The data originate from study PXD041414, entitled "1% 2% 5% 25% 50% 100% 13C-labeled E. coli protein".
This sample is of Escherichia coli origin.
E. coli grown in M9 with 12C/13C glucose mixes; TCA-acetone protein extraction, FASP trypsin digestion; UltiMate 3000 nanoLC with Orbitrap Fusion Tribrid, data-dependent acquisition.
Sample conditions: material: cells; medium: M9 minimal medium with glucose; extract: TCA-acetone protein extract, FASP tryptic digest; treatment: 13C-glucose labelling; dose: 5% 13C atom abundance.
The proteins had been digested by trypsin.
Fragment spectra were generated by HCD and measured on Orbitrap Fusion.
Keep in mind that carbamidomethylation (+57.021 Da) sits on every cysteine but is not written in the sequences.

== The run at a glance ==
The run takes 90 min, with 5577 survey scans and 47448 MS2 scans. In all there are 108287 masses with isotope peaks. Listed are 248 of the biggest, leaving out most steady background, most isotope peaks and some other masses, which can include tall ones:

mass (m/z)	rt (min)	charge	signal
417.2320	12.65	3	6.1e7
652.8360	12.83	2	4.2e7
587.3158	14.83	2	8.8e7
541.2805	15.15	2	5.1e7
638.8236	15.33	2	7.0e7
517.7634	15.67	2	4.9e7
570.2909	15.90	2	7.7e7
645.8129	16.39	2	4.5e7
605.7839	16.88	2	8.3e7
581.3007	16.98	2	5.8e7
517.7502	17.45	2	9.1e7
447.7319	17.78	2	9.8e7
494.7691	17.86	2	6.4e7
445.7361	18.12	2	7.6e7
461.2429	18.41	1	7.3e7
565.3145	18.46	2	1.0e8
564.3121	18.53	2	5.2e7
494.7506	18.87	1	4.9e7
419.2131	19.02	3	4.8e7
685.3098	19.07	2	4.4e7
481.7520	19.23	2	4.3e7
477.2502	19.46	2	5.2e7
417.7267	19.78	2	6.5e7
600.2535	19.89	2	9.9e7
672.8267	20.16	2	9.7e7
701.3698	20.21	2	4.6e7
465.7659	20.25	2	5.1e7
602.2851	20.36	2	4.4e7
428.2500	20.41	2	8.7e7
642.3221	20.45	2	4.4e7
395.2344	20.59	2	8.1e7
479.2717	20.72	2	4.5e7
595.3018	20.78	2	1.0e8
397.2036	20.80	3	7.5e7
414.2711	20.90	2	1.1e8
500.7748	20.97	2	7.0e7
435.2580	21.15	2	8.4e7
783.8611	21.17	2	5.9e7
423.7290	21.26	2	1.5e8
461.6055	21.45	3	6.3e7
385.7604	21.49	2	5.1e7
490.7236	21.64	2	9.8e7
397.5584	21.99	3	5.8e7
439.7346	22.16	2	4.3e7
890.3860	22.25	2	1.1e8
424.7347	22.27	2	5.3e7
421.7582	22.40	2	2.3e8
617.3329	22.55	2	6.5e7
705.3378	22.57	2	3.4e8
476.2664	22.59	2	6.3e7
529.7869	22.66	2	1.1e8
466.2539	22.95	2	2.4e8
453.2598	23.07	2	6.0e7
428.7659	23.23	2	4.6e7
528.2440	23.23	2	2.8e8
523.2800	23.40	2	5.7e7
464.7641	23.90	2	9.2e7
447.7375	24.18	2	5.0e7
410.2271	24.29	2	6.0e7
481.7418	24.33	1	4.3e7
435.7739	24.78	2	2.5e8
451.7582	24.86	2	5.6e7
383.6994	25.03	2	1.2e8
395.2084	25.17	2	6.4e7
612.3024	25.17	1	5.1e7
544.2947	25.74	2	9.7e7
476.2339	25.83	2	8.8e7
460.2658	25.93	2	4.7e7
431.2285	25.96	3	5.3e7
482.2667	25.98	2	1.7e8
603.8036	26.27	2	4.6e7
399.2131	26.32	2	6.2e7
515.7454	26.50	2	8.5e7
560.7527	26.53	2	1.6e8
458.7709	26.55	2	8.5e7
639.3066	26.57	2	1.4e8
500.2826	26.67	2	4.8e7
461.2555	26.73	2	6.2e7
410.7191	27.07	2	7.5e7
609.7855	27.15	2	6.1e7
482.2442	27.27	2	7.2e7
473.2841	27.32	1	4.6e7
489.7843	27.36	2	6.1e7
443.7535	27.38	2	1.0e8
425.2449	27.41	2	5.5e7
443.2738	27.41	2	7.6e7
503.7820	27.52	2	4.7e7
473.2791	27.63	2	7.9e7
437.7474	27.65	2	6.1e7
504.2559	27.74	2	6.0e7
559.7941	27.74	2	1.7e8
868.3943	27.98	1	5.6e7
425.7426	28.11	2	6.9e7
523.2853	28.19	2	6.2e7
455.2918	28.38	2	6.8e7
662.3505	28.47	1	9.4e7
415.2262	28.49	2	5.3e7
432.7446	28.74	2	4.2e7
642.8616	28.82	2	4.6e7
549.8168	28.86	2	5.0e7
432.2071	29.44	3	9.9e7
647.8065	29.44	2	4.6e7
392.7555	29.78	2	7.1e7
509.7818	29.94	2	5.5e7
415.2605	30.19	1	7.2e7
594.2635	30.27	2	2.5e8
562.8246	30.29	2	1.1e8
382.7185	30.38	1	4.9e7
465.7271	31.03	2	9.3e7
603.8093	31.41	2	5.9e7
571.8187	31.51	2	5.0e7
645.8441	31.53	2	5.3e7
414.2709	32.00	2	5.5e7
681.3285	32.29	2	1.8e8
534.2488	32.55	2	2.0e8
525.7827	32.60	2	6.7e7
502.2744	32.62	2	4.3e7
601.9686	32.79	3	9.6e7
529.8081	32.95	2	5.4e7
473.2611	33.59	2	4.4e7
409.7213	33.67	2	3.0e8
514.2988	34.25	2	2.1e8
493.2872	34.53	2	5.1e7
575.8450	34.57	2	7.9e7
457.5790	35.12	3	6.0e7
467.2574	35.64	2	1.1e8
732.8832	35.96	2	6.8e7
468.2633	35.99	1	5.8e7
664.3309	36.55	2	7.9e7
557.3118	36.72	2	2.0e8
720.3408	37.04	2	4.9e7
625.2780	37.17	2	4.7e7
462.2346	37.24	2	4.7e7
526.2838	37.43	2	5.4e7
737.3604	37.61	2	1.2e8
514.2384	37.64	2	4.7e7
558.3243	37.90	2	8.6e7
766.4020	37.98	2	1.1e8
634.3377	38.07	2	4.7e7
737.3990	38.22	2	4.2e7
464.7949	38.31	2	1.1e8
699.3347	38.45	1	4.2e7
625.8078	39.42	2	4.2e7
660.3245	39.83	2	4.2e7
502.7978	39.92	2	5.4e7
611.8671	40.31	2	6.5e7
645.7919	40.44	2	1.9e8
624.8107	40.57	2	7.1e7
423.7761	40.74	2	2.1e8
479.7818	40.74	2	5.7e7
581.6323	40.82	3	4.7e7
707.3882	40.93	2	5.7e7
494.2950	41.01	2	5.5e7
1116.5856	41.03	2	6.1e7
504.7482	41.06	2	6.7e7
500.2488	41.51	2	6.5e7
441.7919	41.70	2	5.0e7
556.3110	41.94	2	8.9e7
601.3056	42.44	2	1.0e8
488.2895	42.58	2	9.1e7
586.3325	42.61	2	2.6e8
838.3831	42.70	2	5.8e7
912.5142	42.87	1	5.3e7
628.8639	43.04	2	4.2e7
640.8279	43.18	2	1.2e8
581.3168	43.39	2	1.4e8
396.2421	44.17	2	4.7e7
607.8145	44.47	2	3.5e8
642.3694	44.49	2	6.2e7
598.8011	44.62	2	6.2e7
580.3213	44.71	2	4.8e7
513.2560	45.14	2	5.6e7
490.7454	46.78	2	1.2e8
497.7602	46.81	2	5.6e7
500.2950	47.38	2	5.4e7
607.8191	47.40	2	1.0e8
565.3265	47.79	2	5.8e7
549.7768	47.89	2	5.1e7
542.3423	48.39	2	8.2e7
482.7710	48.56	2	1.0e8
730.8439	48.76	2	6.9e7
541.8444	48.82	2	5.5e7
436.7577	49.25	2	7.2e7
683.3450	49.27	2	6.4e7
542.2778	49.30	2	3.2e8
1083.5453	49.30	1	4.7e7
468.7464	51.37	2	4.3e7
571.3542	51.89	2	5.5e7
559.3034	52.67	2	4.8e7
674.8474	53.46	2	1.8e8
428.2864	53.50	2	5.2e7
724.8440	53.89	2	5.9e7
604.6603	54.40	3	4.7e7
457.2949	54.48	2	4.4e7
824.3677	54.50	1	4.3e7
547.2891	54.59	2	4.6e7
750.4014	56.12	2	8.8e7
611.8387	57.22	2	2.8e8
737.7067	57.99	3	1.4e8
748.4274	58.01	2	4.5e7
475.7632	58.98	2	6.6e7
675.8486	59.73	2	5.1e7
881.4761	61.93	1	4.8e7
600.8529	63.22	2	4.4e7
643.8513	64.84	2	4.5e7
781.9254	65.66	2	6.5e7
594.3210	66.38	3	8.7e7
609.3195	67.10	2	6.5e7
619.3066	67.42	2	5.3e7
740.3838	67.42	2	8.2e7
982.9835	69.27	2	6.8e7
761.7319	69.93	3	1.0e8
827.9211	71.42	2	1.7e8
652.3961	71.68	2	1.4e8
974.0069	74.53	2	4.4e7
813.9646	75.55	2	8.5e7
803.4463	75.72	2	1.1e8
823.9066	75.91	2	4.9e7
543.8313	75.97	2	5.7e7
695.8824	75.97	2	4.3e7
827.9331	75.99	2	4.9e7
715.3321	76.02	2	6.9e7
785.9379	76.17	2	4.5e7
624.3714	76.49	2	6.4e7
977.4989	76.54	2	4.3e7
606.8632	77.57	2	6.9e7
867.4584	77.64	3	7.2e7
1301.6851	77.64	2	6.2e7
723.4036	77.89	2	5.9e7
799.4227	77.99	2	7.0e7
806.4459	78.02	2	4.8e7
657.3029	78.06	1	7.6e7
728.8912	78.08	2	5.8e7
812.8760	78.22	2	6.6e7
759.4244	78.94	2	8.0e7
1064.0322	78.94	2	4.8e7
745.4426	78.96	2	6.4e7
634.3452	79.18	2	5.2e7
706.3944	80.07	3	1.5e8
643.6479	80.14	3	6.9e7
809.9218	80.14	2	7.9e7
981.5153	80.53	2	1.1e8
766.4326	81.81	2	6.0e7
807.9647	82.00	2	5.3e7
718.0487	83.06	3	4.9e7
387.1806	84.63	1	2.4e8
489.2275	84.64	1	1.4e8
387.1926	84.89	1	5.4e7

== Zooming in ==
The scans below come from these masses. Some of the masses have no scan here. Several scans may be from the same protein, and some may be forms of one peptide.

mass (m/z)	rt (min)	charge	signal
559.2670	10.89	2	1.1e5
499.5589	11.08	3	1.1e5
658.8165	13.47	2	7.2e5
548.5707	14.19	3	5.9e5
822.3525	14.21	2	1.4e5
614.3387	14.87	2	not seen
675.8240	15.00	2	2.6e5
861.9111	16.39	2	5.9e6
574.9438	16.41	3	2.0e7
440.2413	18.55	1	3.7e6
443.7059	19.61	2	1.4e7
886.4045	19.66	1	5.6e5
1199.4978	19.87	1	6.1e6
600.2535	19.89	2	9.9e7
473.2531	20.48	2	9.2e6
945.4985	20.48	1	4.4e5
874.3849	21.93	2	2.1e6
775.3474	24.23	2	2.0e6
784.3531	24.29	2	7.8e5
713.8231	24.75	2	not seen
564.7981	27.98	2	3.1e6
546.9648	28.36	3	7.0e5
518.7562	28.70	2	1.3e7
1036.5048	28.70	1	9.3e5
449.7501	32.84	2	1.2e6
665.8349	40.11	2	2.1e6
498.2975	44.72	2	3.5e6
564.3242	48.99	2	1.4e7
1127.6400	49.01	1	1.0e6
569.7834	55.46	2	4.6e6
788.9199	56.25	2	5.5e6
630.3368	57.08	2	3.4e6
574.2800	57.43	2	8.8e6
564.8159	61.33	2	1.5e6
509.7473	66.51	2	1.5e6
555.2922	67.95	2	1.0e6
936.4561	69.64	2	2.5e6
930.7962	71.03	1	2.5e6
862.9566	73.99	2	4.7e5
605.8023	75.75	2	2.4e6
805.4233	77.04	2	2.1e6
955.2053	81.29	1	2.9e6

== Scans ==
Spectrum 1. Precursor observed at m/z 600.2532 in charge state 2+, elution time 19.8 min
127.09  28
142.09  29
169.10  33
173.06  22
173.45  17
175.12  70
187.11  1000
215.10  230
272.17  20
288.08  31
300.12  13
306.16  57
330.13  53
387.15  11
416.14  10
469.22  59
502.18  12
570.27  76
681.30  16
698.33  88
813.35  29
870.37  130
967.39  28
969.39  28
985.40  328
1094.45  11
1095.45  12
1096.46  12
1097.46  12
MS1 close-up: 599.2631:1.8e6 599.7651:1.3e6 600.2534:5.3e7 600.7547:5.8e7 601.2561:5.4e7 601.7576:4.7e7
Possible sequences:
1. DVDGDQTYMR, firm
Protein: Outer membrane porin C (ompC, P06996)
Marked peaks:
- internal DG, 173.06
- y1, 175.12
- a2, 187.11
- b2, 215.10
- internal DGD, 288.08
- y2, 306.16
- b3, 330.13
- b4, 387.15
- internal DGDQ, 416.14
- y3, 469.22
- b5, 502.18
- y4, 570.27
- y5-NH3, 681.30
- y5, 698.33
- y6, 813.35
- y7, 870.37
- y8-H2O, 967.39
- y8, 985.40

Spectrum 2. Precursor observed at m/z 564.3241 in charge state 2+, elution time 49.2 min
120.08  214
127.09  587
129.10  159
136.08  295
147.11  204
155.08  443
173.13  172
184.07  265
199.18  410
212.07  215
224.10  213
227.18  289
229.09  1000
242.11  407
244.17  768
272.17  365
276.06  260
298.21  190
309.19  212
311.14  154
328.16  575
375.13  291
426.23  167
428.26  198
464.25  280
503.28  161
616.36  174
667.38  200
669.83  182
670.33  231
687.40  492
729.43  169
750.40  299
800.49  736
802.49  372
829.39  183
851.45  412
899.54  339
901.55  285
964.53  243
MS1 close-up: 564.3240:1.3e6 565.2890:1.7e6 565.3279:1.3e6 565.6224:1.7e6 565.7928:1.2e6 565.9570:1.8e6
Possible sequences:
1. NNVLALGDLAK, firm
Protein: Probable hydrolase YcaC (ycaC, P21367)
Marked peaks:
- y1-H2O, 129.10
- y1, 147.11
- b2-NH3, 212.07
- b2, 229.09
- internal LAL, 298.21
- b3-NH3, 311.14
- b3, 328.16
- y5, 503.28
- y6, 616.36
- y7, 687.40
- y8, 800.49

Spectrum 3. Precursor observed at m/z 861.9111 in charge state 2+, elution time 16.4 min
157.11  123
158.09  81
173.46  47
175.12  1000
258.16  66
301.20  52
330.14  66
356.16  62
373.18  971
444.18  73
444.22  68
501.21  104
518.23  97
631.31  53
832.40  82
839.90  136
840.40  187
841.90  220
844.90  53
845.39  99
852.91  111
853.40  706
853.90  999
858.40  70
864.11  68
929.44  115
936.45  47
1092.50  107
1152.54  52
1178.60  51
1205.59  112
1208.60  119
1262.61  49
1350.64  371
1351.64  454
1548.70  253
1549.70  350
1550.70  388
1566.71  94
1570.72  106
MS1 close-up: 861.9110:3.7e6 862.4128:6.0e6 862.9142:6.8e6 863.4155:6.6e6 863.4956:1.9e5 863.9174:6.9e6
Possible sequences:
1. RTDAQNTAAYIGNGDR, firm
Protein: Outer membrane porin C (ompC, P06996)
Marked peaks:
- y1-H2O, 157.11
- y1-NH3, 158.09
- y1, 175.12
- b2, 258.16
- y3-NH3, 330.14
- b3-NH3, 356.16
- b3, 373.18
- y4-NH3, 444.18
- b4, 444.22
- y5-NH3, 501.21
- y5, 518.23
- y6, 631.31
- b8-H2O, 840.40
- precursor-H2O++, 852.91
- precursor-NH3++, 853.40
- precursor-NH3++ isotope, 853.90
- b8, 858.40
- b9, 929.44
- y9, 936.45
- b10, 1092.50
- b11, 1205.59
- b12, 1262.61
- y13, 1350.64
- y13 isotope, 1351.64
- b15, 1548.70
- b15 isotope, 1549.70
- b15 2nd isotope, 1550.70
- y15, 1566.71

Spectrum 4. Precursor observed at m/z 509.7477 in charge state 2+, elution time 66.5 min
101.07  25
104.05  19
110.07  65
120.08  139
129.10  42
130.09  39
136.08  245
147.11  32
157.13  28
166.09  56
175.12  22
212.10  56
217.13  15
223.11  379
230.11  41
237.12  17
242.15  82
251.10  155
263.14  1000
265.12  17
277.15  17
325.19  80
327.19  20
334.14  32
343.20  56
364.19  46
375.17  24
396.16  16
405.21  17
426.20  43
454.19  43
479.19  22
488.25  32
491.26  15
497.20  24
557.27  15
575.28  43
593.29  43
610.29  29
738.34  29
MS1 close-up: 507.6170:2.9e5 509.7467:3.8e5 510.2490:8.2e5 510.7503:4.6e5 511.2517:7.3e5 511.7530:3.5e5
Possible sequences:
1. SYLQTYPF, firm
Protein: NH(3)-dependent NAD(+) synthetase (nadE, P18843)
Marked peaks:
- imm. Q, 101.07
- imm. F, 120.08
- imm. Y, 136.08
- y1, 166.09
- internal QT-H2O, 212.10
- a2, 223.11
- internal QT, 230.11
- internal TY-CO, 237.12
- internal LQ, 242.15
- b2, 251.10
- y2, 263.14
- internal TY, 265.12
- internal YL, 277.15
- internal LQT-H2O, 325.19
- internal LQT, 343.20
- b3, 364.19
- internal YLQ, 405.21
- y3, 426.20
- b5-H2O, 575.28
- b5, 593.29
- b6-H2O, 738.34

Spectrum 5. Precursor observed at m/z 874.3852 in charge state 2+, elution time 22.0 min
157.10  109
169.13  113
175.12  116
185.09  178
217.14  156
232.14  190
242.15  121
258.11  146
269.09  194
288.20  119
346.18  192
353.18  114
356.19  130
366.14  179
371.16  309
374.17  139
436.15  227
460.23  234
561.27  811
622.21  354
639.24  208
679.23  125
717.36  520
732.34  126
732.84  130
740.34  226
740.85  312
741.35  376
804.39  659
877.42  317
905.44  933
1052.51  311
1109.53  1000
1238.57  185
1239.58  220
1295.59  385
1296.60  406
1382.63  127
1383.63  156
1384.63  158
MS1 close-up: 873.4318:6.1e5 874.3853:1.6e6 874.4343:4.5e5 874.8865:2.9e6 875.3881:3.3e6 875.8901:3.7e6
Possible sequences:
1. N[-17.0265]GNPSGEGFTSGVTNNGR, speculative
2. NGN[-17.0265]PSGEGFTSGVTNNGR, speculative
Same sequence; the site is what is uncertain.
Protein: Outer membrane porin C (ompC, P06996), if the peptide is right
Marked peaks, assuming the first:
- internal GV, 157.10
- y1, 175.12
- internal PS, 185.09
- y2, 232.14
- b3, 269.09
- y3, 346.18
- b4, 366.14
- internal PSGE, 371.16
- b5-NH3, 436.15
- y4, 460.23
- y5, 561.27
- b7-NH3, 622.21
- b7, 639.24
- b8-NH3, 679.23
- y7, 717.36
- y15++, 740.34
- y15++ isotope, 740.85
- y15++ 2nd isotope, 741.35
- y8, 804.39
- y9, 905.44
- y10, 1052.51
- y11, 1109.53
- y12, 1238.57
- y12 isotope, 1239.58
- y13, 1295.59
- y13 isotope, 1296.60
- y14, 1382.63
- y14 isotope, 1383.63
- y14 2nd isotope, 1384.63

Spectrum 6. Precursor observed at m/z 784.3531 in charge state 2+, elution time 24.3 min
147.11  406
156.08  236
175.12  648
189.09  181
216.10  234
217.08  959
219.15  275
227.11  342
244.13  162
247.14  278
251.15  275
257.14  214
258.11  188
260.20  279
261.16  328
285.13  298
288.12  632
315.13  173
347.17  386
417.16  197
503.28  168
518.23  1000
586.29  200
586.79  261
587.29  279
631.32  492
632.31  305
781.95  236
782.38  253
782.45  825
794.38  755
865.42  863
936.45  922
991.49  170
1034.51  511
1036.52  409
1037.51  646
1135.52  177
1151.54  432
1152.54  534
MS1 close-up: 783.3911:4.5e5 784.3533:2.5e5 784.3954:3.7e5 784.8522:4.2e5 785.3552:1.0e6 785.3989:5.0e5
Against scan 3, the neutral mass is about 155.12 Da lighter. The peaks in common include that scan's y1, y5, y6 and y9.
Possible sequences:
1. TDAQ[+0.9840]NTAAYIGNGDR, good
2. TDAQN[+0.9840]TAAYIGNGDR, speculative
Same sequence; the site is what is uncertain.
Protein: Outer membrane porin C (ompC, P06996)
Marked peaks, assuming the first:
- y1, 175.12
- a2, 189.09
- internal NT, 216.10
- b2, 217.08
- internal TAA, 244.13
- b3, 288.12
- internal AQ[+0.9840]N, 315.13
- y3, 347.17
- b4, 417.16
- y5, 518.23
- y6, 631.32
- y7, 794.38
- y8, 865.42
- y9, 936.45
- y10, 1037.51
- y11, 1151.54
- y11 isotope, 1152.54

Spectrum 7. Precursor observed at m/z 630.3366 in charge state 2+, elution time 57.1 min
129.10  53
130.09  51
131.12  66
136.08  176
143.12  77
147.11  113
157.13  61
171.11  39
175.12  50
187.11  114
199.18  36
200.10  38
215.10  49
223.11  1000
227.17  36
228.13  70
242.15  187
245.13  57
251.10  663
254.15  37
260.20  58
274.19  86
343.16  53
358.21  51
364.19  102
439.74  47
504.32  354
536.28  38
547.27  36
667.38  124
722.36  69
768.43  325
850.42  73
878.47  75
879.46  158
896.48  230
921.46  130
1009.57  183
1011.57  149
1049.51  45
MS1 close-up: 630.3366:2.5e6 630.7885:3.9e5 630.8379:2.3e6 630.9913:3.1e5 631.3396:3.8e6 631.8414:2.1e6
Against scan 4, the neutral mass is about 241.18 Da heavier. Recurring here: scan 4's b2 and b3. Moved by the same mass: that scan's y2 to 504.32 (y4 here), y3 to 667.38 (y5 here).
Possible sequences:
1. SYLQTYPFIK, firm
Protein: NH(3)-dependent NAD(+) synthetase (nadE, P18843)
Marked peaks:
- y1-H2O, 129.10
- y1-NH3, 130.09
- imm. Y, 136.08
- y1, 147.11
- a2, 223.11
- internal LQ, 242.15
- internal PF, 245.13
- b2, 251.10
- y2, 260.20
- internal PFI, 358.21
- b3, 364.19
- y7-H2O++, 439.74
- y4, 504.32
- y5, 667.38
- y6, 768.43
- y7-H2O, 878.47
- y7-NH3, 879.46
- y7, 896.48
- y8, 1009.57

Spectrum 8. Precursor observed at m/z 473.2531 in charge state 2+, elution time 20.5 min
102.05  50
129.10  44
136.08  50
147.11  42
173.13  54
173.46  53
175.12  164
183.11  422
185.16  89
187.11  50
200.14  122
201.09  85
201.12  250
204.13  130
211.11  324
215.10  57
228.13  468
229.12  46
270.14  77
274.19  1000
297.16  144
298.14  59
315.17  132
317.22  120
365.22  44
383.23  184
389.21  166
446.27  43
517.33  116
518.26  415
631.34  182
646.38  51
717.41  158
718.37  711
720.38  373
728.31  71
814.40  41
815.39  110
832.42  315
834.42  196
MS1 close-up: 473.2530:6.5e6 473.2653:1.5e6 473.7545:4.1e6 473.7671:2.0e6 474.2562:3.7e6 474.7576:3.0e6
Possible sequences:
1. LNSLEDVR, firm
Protein: Catalase HPII (katE, P21179)
Marked peaks:
- imm. E, 102.05
- internal SL-CO, 173.13
- y1, 175.12
- internal SL-H2O, 183.11
- internal DV-CO, 187.11
- a2, 200.14
- internal SL, 201.12
- b2-NH3, 211.11
- internal DV, 215.10
- b2, 228.13
- y2, 274.19
- b3-H2O, 297.16
- b3-NH3, 298.14
- b3, 315.17
- y3, 389.21
- y4, 518.26
- y5, 631.34
- y6, 718.37
- y7-H2O, 814.40
- y7-NH3, 815.39
- y7, 832.42

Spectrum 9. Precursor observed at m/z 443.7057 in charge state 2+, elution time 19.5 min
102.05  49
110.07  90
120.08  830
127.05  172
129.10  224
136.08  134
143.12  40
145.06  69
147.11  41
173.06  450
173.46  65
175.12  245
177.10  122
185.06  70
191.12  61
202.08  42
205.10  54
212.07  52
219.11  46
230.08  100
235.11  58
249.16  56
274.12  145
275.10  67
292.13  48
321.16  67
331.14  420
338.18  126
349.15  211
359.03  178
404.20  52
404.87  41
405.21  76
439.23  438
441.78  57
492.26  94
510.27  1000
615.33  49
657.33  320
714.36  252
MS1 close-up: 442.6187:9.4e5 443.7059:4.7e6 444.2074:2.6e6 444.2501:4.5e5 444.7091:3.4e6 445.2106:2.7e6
Possible sequences:
1. GN[+0.9840]GFATYR, firm
Protein: Outer membrane porin C (ompC, P06996)
Marked peaks:
- imm. F, 120.08
- imm. Y, 136.08
- a2, 145.06
- b2, 173.06
- y1, 175.12
- internal GF-CO, 177.10
- internal FA-CO, 191.12
- a3, 202.08
- internal GF, 205.10
- b3-H2O, 212.07
- internal FA, 219.11
- b3, 230.08
- y2-NH3, 321.16
- y2, 338.18
- y3, 439.23
- y4-H2O, 492.26
- y4, 510.27
- y5, 657.33
- y6, 714.36

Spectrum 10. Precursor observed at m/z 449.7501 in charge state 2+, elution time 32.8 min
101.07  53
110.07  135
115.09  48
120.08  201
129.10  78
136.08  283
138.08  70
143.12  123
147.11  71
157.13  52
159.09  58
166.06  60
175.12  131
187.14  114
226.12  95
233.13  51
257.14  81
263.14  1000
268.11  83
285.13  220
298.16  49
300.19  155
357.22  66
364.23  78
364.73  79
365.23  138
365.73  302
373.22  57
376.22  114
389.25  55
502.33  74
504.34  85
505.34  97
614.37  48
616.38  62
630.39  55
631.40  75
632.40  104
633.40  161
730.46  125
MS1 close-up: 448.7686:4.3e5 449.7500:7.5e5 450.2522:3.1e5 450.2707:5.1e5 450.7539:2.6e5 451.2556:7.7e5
Possible sequences:
1. FHWKPLA, speculative
Protein: Catalase HPII (katE, P21179), if the peptide is right
Marked peaks:
- imm. H, 110.07
- imm. F, 120.08
- imm. W, 159.09
- a2, 257.14
- b2, 285.13
- y3, 300.19
- y6++, 376.22
- y5, 614.37

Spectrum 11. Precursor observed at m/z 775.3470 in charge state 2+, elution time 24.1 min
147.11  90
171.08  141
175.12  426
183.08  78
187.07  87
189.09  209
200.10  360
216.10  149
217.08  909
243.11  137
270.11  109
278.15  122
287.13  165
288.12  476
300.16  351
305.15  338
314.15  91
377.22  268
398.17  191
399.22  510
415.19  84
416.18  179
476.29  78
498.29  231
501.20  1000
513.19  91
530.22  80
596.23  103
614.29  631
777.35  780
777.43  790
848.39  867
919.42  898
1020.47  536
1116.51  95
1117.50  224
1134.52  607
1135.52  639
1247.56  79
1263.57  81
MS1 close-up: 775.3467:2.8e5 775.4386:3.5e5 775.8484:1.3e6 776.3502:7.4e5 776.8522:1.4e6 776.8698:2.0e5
Relative to scan 6, this peptide measures about 18.01 Da lighter. Shared peaks include scan 6's b2, b3 and y1.
Possible sequences:
1. TDAQNTAAYIGN[-17.0265]GDR, fair
Protein: Outer membrane porin C (ompC, P06996), if the peptide is right
Marked peaks:
- y1, 175.12
- internal DA, 187.07
- a2, 189.09
- internal AQ, 200.10
- internal NT, 216.10
- b2, 217.08
- internal QN, 243.11
- b3-H2O, 270.11
- internal NTA, 287.13
- b3, 288.12
- internal AQN, 314.15
- b4-H2O, 398.17
- internal AQNT, 415.19
- b4, 416.18
- y5, 501.20
- b5-NH3, 513.19
- b5, 530.22
- y6, 614.29
- y7, 777.35
- y8, 848.39
- y9, 919.42
- y10, 1020.47
- y11-H2O, 1116.51
- y11-NH3, 1117.50
- y11, 1134.52
- y11 isotope, 1135.52

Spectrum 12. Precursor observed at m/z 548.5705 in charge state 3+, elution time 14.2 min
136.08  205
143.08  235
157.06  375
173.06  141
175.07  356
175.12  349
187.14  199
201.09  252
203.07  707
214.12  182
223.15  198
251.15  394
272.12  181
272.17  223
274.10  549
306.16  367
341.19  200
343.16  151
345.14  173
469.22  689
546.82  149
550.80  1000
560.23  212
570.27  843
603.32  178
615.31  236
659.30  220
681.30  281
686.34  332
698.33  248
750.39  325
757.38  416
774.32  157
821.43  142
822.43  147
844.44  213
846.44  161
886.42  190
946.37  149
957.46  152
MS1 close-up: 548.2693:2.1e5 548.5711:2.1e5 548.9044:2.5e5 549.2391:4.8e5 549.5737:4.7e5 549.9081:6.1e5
Relative to scan 1, the neutral mass is about 444.20 Da heavier. The peaks in common include scan 1's y1, y2, y3, y4 and y5. Shifted by that mass: scan 1's b2 to 659.30 (b6 here), b3 to 774.32 (b7 here), b5 to 946.37 (b9 here).
Possible sequences:
1. SDNKDVDGDQTYMR, firm
Protein: Outer membrane porin C (ompC, P06996)
Marked peaks:
- imm. Y, 136.08
- internal DG, 173.06
- a2, 175.07
- y1, 175.12
- b2, 203.07
- internal VDG, 272.12
- y2, 306.16
- internal DQT, 345.14
- y3, 469.22
- b5, 560.23
- y4, 570.27
- b6, 659.30
- y5-NH3, 681.30
- y5, 698.33
- b7, 774.32
- b9, 946.37

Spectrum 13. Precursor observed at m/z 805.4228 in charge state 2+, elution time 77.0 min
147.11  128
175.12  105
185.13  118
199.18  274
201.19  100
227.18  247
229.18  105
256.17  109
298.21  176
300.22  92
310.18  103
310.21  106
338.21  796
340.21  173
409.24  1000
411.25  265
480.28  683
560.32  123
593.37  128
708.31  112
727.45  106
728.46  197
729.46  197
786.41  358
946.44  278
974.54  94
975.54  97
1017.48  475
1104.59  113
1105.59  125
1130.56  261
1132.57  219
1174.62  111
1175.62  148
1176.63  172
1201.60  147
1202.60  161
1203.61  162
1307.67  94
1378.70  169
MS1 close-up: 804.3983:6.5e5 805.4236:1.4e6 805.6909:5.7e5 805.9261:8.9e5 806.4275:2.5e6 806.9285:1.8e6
Possible sequences:
1. [-17.0265]-QLLAALACPEHLYK, firm
Protein: NH(3)-dependent NAD(+) synthetase (nadE, P18843)
Marked peaks:
- y1, 147.11
- internal LA, 185.13
- internal LL-CO, 199.18
- internal LL, 227.18
- internal LAA, 256.17
- internal LLA, 298.21
- y2, 310.18
- a3, 310.21
- b3, 338.21
- b4, 409.24
- b5, 480.28
- y4, 560.32
- b6, 593.37
- y6, 786.41
- y7, 946.44
- y8, 1017.48
- y9, 1130.56
- y10, 1201.60
- y10 isotope, 1202.60
- y10 2nd isotope, 1203.61

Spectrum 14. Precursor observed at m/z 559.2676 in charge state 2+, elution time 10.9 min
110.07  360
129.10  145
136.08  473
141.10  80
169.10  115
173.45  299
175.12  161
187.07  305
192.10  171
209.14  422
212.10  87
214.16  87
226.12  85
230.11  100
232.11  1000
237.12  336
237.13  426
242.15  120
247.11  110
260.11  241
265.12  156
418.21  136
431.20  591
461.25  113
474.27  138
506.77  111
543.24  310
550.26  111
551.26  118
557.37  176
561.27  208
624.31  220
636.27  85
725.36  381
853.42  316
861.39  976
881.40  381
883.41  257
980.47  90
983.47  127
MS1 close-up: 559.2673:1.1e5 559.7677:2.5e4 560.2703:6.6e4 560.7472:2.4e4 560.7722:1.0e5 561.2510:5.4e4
Possible sequences:
1. YTQTYNATR, firm
Protein: Outer membrane porin C (ompC, P06996)
Marked peaks:
- imm. Y, 136.08
- y1, 175.12
- a2, 237.12
- b2-H2O, 247.11
- b2, 265.12
- y7-H2O++, 418.21
- y4, 461.25
- precursor-H2O++, 550.26
- y5, 624.31
- y6, 725.36
- y7, 853.42

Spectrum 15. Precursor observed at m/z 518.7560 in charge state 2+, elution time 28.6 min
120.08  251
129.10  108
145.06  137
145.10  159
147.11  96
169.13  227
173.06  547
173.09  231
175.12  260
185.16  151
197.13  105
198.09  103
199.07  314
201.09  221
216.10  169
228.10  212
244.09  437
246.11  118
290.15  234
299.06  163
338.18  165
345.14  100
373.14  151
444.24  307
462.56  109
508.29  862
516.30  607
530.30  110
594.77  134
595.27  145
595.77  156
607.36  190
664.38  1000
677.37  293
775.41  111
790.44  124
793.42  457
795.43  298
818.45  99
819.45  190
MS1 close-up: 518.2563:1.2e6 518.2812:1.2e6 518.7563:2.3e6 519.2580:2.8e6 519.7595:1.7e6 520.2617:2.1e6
Possible sequences:
1. N[+0.9840]GAEGVGLYR, firm
Protein: Phosphoenolpyruvate-protein phosphotransferase (ptsI, P08839)
Marked peaks:
- a2, 145.06
- b2, 173.06
- internal AE-CO, 173.09
- y1, 175.12
- internal AE, 201.09
- a3, 216.10
- b3, 244.09
- y2, 338.18
- a4, 345.14
- b4, 373.14
- y4, 508.29
- y5, 607.36
- y6, 664.38
- y7-H2O, 775.41
- y7, 793.42

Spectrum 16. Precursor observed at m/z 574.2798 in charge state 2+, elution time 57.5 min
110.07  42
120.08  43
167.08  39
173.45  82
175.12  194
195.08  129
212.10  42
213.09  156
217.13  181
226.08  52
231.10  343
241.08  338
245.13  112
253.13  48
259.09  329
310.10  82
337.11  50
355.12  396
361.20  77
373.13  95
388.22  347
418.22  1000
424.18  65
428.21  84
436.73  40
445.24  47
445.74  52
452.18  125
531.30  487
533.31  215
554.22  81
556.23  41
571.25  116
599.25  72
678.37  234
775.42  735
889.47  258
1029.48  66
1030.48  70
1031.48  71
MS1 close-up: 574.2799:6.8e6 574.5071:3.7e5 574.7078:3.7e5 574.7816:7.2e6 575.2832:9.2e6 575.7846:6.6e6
Possible sequences:
1. EENPFLGWR, firm
Protein: Phosphoenolpyruvate-protein phosphotransferase (ptsI, P08839)
Marked peaks:
- imm. F, 120.08
- y1, 175.12
- internal NP, 212.10
- internal PF-CO, 217.13
- a2, 231.10
- b2-H2O, 241.08
- internal PF, 245.13
- b2, 259.09
- b3-H2O, 355.12
- y2, 361.20
- b3, 373.13
- y6++, 388.22
- y3, 418.22
- y7++, 445.24
- y7++ isotope, 445.74
- b4-H2O, 452.18
- y4, 531.30
- b5-H2O, 599.25
- y5, 678.37
- y6, 775.42
- y7, 889.47

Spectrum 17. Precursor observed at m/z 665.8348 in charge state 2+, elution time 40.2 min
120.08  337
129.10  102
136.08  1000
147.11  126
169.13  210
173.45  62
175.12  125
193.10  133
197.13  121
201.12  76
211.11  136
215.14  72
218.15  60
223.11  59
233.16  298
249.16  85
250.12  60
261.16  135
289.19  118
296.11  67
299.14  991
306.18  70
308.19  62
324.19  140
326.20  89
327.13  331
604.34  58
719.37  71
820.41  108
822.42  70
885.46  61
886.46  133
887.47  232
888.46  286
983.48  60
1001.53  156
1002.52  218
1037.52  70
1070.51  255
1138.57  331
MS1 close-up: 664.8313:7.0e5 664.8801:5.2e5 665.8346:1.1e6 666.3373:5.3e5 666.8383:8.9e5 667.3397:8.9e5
Possible sequences:
1. LFSYTDTQISR, firm
Protein: Catalase HPII (katE, P21179)
Marked peaks:
- imm. F, 120.08
- imm. Y, 136.08
- y1, 175.12
- a2, 233.16
- b2, 261.16
- y5, 604.34
- y6, 719.37
- y7, 820.41
- y8, 983.48
- y9, 1070.51

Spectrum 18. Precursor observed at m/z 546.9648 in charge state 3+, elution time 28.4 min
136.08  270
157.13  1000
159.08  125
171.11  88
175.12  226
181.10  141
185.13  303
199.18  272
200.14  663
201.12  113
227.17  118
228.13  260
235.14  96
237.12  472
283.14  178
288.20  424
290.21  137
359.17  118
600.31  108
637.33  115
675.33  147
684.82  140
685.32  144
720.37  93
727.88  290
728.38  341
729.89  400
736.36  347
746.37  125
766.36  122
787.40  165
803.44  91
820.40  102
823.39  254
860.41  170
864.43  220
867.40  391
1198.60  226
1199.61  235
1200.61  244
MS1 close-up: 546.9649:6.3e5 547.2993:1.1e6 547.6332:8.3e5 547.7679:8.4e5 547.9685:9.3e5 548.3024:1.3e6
Possible sequences:
1. ALGAKPQINAEEEIR, firm
Protein: NH(3)-dependent NAD(+) synthetase (nadE, P18843)
Marked peaks:
- a2, 157.13
- y1, 175.12
- b2, 185.13
- y2, 288.20
- y5, 675.33
- y13++, 727.88
- y13++ isotope, 728.38
- y6, 746.37
- y7, 860.41
- y10, 1198.60
- y10 isotope, 1199.61
- y10 2nd isotope, 1200.61

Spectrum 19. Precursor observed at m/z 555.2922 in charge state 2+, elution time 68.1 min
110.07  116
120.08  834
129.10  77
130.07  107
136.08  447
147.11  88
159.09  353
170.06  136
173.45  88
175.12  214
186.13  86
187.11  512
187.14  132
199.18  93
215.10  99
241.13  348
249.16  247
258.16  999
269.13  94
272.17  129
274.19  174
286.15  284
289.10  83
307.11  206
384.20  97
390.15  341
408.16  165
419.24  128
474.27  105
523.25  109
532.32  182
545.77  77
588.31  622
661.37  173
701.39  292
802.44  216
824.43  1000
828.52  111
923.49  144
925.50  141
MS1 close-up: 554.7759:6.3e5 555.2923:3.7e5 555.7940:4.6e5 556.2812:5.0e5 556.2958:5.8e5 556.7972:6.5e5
Possible sequences:
1. WVYELFPR, firm
Protein: High-affinity branched-chain amino acid transport ATP-binding protein LivF (livF, P22731)
Marked peaks:
- imm. F, 120.08
- imm. Y, 136.08
- imm. W, 159.09
- y1, 175.12
- a2, 258.16
- y2, 272.17
- b2, 286.15
- y3, 419.24
- y4, 532.32
- y5, 661.37
- y6, 824.43
- y7, 923.49

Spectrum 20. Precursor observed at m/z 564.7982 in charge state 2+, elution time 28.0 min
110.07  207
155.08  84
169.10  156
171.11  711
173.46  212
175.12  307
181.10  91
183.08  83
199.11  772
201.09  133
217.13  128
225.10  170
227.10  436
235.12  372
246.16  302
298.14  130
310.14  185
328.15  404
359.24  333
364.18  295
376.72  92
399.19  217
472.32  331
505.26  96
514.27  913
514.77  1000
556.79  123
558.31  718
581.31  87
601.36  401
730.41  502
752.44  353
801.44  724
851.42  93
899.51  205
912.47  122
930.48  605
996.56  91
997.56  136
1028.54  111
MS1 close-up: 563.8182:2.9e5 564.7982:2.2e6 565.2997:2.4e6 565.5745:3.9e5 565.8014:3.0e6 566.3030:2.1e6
Possible sequences:
1. TPEAEEIIAR, firm
Protein: 3-dehydroquinate dehydratase (aroD, Q8X5X7)
Marked peaks:
- a2, 171.11
- y1, 175.12
- b2-H2O, 181.10
- internal EA-H2O, 183.08
- b2, 199.11
- internal EA, 201.09
- internal PE, 227.10
- y2, 246.16
- internal PEA, 298.14
- b3-H2O, 310.14
- b3, 328.15
- y3, 359.24
- b4, 399.19
- y4, 472.32
- y9-H2O++, 505.26
- y9++, 514.27
- y9++ isotope, 514.77
- y5, 601.36
- y6, 730.41
- y7, 801.44
- y8-H2O, 912.47
- y8, 930.48

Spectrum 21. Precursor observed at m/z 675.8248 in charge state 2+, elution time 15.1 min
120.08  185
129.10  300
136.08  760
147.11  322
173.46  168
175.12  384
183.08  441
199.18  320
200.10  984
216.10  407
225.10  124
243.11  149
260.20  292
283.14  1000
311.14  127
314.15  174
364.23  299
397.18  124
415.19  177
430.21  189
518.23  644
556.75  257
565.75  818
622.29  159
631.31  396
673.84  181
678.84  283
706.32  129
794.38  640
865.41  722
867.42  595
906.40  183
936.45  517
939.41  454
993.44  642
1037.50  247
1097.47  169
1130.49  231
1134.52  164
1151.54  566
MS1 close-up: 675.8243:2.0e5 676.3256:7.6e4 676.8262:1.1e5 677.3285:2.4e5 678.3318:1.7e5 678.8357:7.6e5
Compared with scan 3, this peptide measures about 372.17 Da lighter. The peaks in common include scan 3's y1, y5, y6 and y9.
Possible sequences:
1. AQNTAAYIGNGDR, firm
Protein: Outer membrane porin C (ompC, P06996)
Marked peaks:
- imm. Y, 136.08
- y1, 175.12
- b2-NH3, 183.08
- b2, 200.10
- internal NT, 216.10
- internal QN, 243.11
- b3, 314.15
- b4-H2O, 397.18
- b4, 415.19
- y5, 518.23
- y6, 631.31
- y7, 794.38
- y8, 865.41
- y9, 936.45
- y10, 1037.50
- y11-NH3, 1134.52
- y11, 1151.54

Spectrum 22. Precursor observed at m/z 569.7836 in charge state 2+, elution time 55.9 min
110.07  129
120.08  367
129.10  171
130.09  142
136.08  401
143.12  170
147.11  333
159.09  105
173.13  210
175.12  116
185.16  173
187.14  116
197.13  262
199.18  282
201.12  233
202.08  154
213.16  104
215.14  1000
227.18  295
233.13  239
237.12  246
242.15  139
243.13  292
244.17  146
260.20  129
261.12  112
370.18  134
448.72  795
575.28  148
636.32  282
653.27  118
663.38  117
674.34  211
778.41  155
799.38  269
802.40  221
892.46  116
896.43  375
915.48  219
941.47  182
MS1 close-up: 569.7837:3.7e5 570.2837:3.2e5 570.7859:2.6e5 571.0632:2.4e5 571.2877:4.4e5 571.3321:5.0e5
Possible sequences:
1. ELPYMNFPK, firm
Protein: Phosphoenolpyruvate-protein phosphotransferase (ptsI, P08839)
Marked peaks:
- imm. F, 120.08
- y1-H2O, 129.10
- y1-NH3, 130.09
- imm. Y, 136.08
- y1, 147.11
- a2, 215.14
- internal PY-CO, 233.13
- b2, 243.13
- y2, 244.17
- internal PY, 261.12
- y7++, 448.72
- y5, 636.32
- internal PYMNF, 653.27
- y6, 799.38
- y7, 896.43

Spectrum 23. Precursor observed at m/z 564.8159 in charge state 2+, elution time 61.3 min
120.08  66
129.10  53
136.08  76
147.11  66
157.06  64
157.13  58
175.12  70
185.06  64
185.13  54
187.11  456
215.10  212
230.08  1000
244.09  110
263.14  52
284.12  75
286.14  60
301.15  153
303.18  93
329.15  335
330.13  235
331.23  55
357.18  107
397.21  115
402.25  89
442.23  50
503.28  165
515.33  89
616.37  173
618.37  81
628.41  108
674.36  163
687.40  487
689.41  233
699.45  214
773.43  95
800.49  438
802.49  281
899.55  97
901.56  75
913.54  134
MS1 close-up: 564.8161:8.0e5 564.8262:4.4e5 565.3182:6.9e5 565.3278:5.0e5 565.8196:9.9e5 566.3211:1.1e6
Compared with scan 2, this peptide measures about 0.98 Da heavier. Recurring here: that scan's y1, y5, y6, y7 and y8. Moved by the same mass: that scan's b2 to 230.08, b3 to 329.15.
Possible sequences:
1. NN[+0.9840]VLALGDLAK, tentative
2. N[+0.9840]NVLALGDLAK, tentative
Same sequence; the site is what is uncertain.
Protein: Probable hydrolase YcaC (ycaC, P21367)
Marked peaks, assuming the first:
- y1-H2O, 129.10
- y1, 147.11
- internal LA-CO, 157.13
- internal LA, 185.13
- internal N[+0.9840]V-CO, 187.11
- internal N[+0.9840]V, 215.10
- b2, 230.08
- internal LGD, 286.14
- a3, 301.15
- b3, 329.15
- y3, 331.23
- internal ALGD, 357.18
- b4, 442.23
- y5, 503.28
- y6, 616.37
- y7, 687.40
- y8, 800.49
- y9, 899.55

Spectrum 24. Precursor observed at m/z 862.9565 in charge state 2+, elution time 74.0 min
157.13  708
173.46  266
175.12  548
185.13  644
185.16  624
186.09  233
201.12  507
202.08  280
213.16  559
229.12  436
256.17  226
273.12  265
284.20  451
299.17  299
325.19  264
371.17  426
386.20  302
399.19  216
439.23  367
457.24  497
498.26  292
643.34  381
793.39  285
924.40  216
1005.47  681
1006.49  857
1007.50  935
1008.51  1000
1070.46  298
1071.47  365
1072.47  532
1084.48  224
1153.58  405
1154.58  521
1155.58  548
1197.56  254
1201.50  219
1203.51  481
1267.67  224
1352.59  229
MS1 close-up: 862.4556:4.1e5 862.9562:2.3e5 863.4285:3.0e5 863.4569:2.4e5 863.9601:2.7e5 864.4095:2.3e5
Possible sequences: unidentified

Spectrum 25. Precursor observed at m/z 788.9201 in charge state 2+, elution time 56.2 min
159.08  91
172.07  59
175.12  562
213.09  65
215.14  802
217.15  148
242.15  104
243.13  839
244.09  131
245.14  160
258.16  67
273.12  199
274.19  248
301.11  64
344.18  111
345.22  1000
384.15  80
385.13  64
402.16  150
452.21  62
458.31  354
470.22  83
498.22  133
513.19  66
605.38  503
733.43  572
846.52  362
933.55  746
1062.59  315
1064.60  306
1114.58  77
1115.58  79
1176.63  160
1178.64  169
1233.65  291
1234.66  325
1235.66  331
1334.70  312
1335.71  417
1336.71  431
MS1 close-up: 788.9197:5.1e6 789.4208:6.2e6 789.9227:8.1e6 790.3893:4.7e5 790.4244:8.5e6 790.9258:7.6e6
Possible sequences:
1. LETGNESLQFIAVR, firm
Protein: NH(3)-dependent NAD(+) synthetase (nadE, P18843)
Marked peaks:
- internal TG, 159.08
- internal GN, 172.07
- y1, 175.12
- a2, 215.14
- internal LQ, 242.15
- b2, 243.13
- internal NE, 244.09
- internal TGN, 273.12
- y2, 274.19
- internal GNE, 301.11
- b3, 344.18
- y3, 345.22
- internal ETGN, 402.16
- y4, 458.31
- b5-NH3, 498.22
- y5, 605.38
- y6, 733.43
- y7, 846.52
- y8, 933.55
- y9, 1062.59
- y10, 1176.63
- y11, 1233.65
- y11 isotope, 1234.66
- y11 2nd isotope, 1235.66
- y12, 1334.70
- y12 isotope, 1335.71
- y12 2nd isotope, 1336.71

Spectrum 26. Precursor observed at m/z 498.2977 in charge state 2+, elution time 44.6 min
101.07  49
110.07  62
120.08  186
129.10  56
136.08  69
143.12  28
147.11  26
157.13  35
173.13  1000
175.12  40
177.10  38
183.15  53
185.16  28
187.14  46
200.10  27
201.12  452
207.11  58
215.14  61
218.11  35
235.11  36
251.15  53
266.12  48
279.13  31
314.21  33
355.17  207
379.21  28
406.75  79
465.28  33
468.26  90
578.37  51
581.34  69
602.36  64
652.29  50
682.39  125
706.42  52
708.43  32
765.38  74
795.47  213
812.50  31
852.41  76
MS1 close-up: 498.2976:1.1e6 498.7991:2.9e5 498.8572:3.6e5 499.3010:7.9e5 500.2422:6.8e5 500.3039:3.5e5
Possible sequences:
1. TVLTILHQA, firm
Protein: 3-dehydroquinate dehydratase (aroD, Q8X5X7)
Marked peaks:
- imm. Q, 101.07
- imm. H, 110.07
- a2, 173.13
- internal LT-CO, 187.14
- y2-H2O, 200.10
- b2, 201.12
- internal LT, 215.14
- y2, 218.11
- internal LH, 251.15
- internal HQ, 266.12
- b3, 314.21
- y3, 355.17
- internal LHQ, 379.21
- internal TILH, 465.28
- y4, 468.26
- y5, 581.34
- y6, 682.39
- y7, 795.47

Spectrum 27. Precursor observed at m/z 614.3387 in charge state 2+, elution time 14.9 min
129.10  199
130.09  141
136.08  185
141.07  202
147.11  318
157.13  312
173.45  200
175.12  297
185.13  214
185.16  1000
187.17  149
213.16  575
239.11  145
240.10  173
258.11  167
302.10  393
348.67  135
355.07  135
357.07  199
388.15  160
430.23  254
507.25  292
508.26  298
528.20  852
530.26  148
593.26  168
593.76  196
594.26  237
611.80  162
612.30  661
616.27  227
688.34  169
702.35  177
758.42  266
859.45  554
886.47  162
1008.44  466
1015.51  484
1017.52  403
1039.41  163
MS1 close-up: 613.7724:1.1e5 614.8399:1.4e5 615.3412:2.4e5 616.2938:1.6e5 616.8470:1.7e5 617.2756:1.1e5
Possible sequences:
1. LVEQNANQALK, fair
Protein: High-affinity branched-chain amino acid transport ATP-binding protein LivF (livF, P22731), if the peptide is right
Marked peaks:
- y1-H2O, 129.10
- y1-NH3, 130.09
- y1, 147.11
- a2, 185.16
- b2, 213.16
- y9++, 508.26
- y7, 758.42
- y8, 886.47
- y9, 1015.51

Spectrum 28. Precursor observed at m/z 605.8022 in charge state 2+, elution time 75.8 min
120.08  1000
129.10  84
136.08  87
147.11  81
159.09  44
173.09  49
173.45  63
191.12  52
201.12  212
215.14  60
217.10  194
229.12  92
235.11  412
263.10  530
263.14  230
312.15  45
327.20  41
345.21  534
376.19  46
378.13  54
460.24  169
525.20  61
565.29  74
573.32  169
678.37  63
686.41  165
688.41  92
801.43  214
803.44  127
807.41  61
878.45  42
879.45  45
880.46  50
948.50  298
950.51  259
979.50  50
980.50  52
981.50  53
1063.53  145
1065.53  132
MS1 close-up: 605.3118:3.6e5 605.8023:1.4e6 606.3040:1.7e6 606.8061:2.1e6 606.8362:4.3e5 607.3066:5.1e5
Possible sequences:
1. FDFDLLDPTK, firm
Protein: Catalase HPII (katE, P21179)
Marked peaks:
- imm. F, 120.08
- y1-H2O, 129.10
- y1, 147.11
- internal DL-CO, 201.12
- internal DL, 229.12
- a2, 235.11
- b2, 263.10
- y3-H2O, 327.20
- y3, 345.21
- internal FDL, 376.19
- internal DFD, 378.13
- y4, 460.24
- b4, 525.20
- y5, 573.32
- y6, 686.41
- y7, 801.43
- y8, 948.50
- y9, 1063.53

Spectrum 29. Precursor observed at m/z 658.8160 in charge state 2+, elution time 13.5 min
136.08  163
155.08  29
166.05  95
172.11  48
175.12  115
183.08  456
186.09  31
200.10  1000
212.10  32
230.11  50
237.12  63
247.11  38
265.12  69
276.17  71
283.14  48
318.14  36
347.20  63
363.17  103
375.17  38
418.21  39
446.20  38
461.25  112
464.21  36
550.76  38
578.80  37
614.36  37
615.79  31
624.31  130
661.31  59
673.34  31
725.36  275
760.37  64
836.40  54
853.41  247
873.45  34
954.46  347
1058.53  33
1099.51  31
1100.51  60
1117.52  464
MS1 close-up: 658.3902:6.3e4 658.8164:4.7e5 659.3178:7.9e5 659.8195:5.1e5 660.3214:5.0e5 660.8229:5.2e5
Relative to scan 14, this peptide measures about 199.10 Da heavier. The peaks in common include scan 14's y1, y4, y5, y6 and y7. Moved by the same mass: scan 14's b2 to 464.21 (b4 here).
Possible sequences:
1. AQYTQTYNATR, firm
Protein: Outer membrane porin C (ompC, P06996)
Marked peaks:
- imm. Y, 136.08
- a2, 172.11
- y1, 175.12
- b2-NH3, 183.08
- internal NA, 186.09
- b2, 200.10
- internal TQ-H2O, 212.10
- internal TQ, 230.11
- internal YT-CO, 237.12
- internal YT-H2O, 247.11
- internal YT, 265.12
- y2, 276.17
- y3, 347.20
- b3, 363.17
- y7-H2O++, 418.21
- b4-H2O, 446.20
- y4, 461.25
- b4, 464.21
- y5, 624.31
- y6, 725.36
- y7-NH3, 836.40
- y7, 853.41
- y8, 954.46
- y9-H2O, 1099.51
- y9-NH3, 1100.51
- y9, 1117.52

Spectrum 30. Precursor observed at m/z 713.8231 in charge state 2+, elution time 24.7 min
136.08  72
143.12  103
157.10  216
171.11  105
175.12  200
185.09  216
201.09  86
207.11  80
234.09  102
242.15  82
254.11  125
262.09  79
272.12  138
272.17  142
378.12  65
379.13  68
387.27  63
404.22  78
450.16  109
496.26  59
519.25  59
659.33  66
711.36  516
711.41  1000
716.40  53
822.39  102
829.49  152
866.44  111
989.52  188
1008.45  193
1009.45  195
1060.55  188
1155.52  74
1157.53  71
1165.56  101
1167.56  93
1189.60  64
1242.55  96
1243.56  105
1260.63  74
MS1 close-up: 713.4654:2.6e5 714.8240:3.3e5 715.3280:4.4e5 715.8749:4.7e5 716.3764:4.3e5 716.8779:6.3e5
Possible sequences:
1. SPSFGEYYSHPR, firm
Protein: Catalase HPII (katE, P21179)
Marked peaks:
- imm. Y, 136.08
- a2, 157.10
- y1, 175.12
- b2, 185.09
- b3-H2O, 254.11
- b3, 272.12
- y2, 272.17
- y4, 496.26
- y5, 659.33
- y6, 822.39
- y8, 1008.45
- y8 isotope, 1009.45
- y9, 1155.52
- y10, 1242.55
- y10 isotope, 1243.56

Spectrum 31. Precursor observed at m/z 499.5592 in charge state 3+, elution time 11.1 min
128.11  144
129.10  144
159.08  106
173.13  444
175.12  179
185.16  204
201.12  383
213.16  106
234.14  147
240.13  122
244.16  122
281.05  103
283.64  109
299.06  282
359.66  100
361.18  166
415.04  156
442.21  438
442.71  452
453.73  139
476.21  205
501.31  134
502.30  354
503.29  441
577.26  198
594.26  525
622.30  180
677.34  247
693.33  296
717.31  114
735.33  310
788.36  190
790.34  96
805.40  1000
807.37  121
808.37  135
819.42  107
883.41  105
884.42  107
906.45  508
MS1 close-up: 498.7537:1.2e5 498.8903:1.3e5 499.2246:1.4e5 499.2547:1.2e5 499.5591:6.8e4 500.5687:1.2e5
Possible sequences:
1. MLHDM[+15.9949]TGADSSVSK at M+2, tentative
2. M[+15.9949]LHDMTGADSSVSK at M+2, speculative
Same sequence; the site is what is uncertain.
Protein: Uncharacterized protein YheO (yheO, P64624), if the peptide is right
Marked peaks, assuming the first:
- y1-H2O, 129.10
- y2, 234.14
- y6, 622.30
- y7, 693.33

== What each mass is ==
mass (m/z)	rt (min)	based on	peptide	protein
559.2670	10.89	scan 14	YTQTYNATR	ompC
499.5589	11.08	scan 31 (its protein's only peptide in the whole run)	MLHDM[+15.9949]TGADSSVSK at M+2 (uncertain)	yheO, if the peptide is right (rests on one peptide)
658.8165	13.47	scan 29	AQYTQTYNATR	ompC
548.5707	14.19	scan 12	SDNKDVDGDQTYMR	ompC
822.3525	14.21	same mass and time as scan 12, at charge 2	SDNKDVDGDQTYMR	ompC
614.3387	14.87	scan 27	LVEQNANQALK (uncertain)	livF, if the peptide is right
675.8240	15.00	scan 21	AQNTAAYIGNGDR	ompC
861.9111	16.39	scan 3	RTDAQNTAAYIGNGDR	ompC
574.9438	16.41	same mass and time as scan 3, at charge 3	RTDAQNTAAYIGNGDR	ompC
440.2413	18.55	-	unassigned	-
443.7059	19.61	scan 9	GN[+0.9840]GFATYR	ompC
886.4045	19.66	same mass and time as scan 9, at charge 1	GN[+0.9840]GFATYR	ompC
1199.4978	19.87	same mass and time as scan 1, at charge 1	DVDGDQTYMR	ompC
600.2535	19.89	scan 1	DVDGDQTYMR	ompC
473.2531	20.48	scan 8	LNSLEDVR	katE
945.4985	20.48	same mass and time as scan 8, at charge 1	LNSLEDVR	katE
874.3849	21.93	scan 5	N[-17.0265]GNPSGEGFTSGVTNNGR (only a guess)	ompC, if the peptide is right
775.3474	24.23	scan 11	TDAQNTAAYIGN[-17.0265]GDR (uncertain)	ompC, if the peptide is right
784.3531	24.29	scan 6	TDAQ[+0.9840]NTAAYIGNGDR (site uncertain)	ompC
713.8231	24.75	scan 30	SPSFGEYYSHPR	katE
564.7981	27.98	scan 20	TPEAEEIIAR	aroD
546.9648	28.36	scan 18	ALGAKPQINAEEEIR	nadE
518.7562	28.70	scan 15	N[+0.9840]GAEGVGLYR	ptsI
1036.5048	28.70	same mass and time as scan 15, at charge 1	N[+0.9840]GAEGVGLYR	ptsI
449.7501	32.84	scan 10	FHWKPLA (only a guess)	katE, if the peptide is right
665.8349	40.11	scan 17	LFSYTDTQISR	katE
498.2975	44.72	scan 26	TVLTILHQA	aroD
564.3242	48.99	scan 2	NNVLALGDLAK	ycaC
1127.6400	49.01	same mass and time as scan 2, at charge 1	NNVLALGDLAK	ycaC
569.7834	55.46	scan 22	ELPYMNFPK	ptsI
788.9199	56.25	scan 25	LETGNESLQFIAVR	nadE
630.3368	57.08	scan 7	SYLQTYPFIK	nadE
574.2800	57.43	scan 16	EENPFLGWR	ptsI
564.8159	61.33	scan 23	NN[+0.9840]VLALGDLAK (site uncertain)	ycaC
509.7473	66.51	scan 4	SYLQTYPF	nadE
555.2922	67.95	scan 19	WVYELFPR	livF
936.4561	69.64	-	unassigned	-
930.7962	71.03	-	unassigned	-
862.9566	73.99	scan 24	unassigned	-
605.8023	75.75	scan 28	FDFDLLDPTK	katE
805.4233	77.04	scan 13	[-17.0265]-QLLAALACPEHLYK	nadE
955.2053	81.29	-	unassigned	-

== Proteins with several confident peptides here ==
- Scans 1, 3, 6, 9, 12, 14, 21 and 29: 8 peptides of Outer membrane porin C (ompC, P06996). These scans cover residues 45-58, 146-153, 223-238 and 257-267 of its 367 residues. Scans 5 and 11 may belong here too.
- Scans 4, 7, 13, 18 and 25: 5 peptides of NH(3)-dependent NAD(+) synthetase (nadE, P18843). These scans cover residues 10-24, 32-41, 69-82 and 194-207 of its 275 residues.
- Scans 8, 17, 28 and 30: 4 peptides of Catalase HPII (katE, P21179). These scans cover residues 65-72, 349-358, 412-422 and 498-509 of its 753 residues. Scan 10 may belong here too.
- Scans 15, 16 and 22: 3 peptides of Phosphoenolpyruvate-protein phosphotransferase (ptsI, P08839). These scans cover residues 287-296 and 341-358 of its 575 residues.
- Scans 20 and 26: 2 peptides of 3-dehydroquinate dehydratase (aroD, Q8X5X7). These scans cover residues 148-157 and 244-252 of its 252 residues.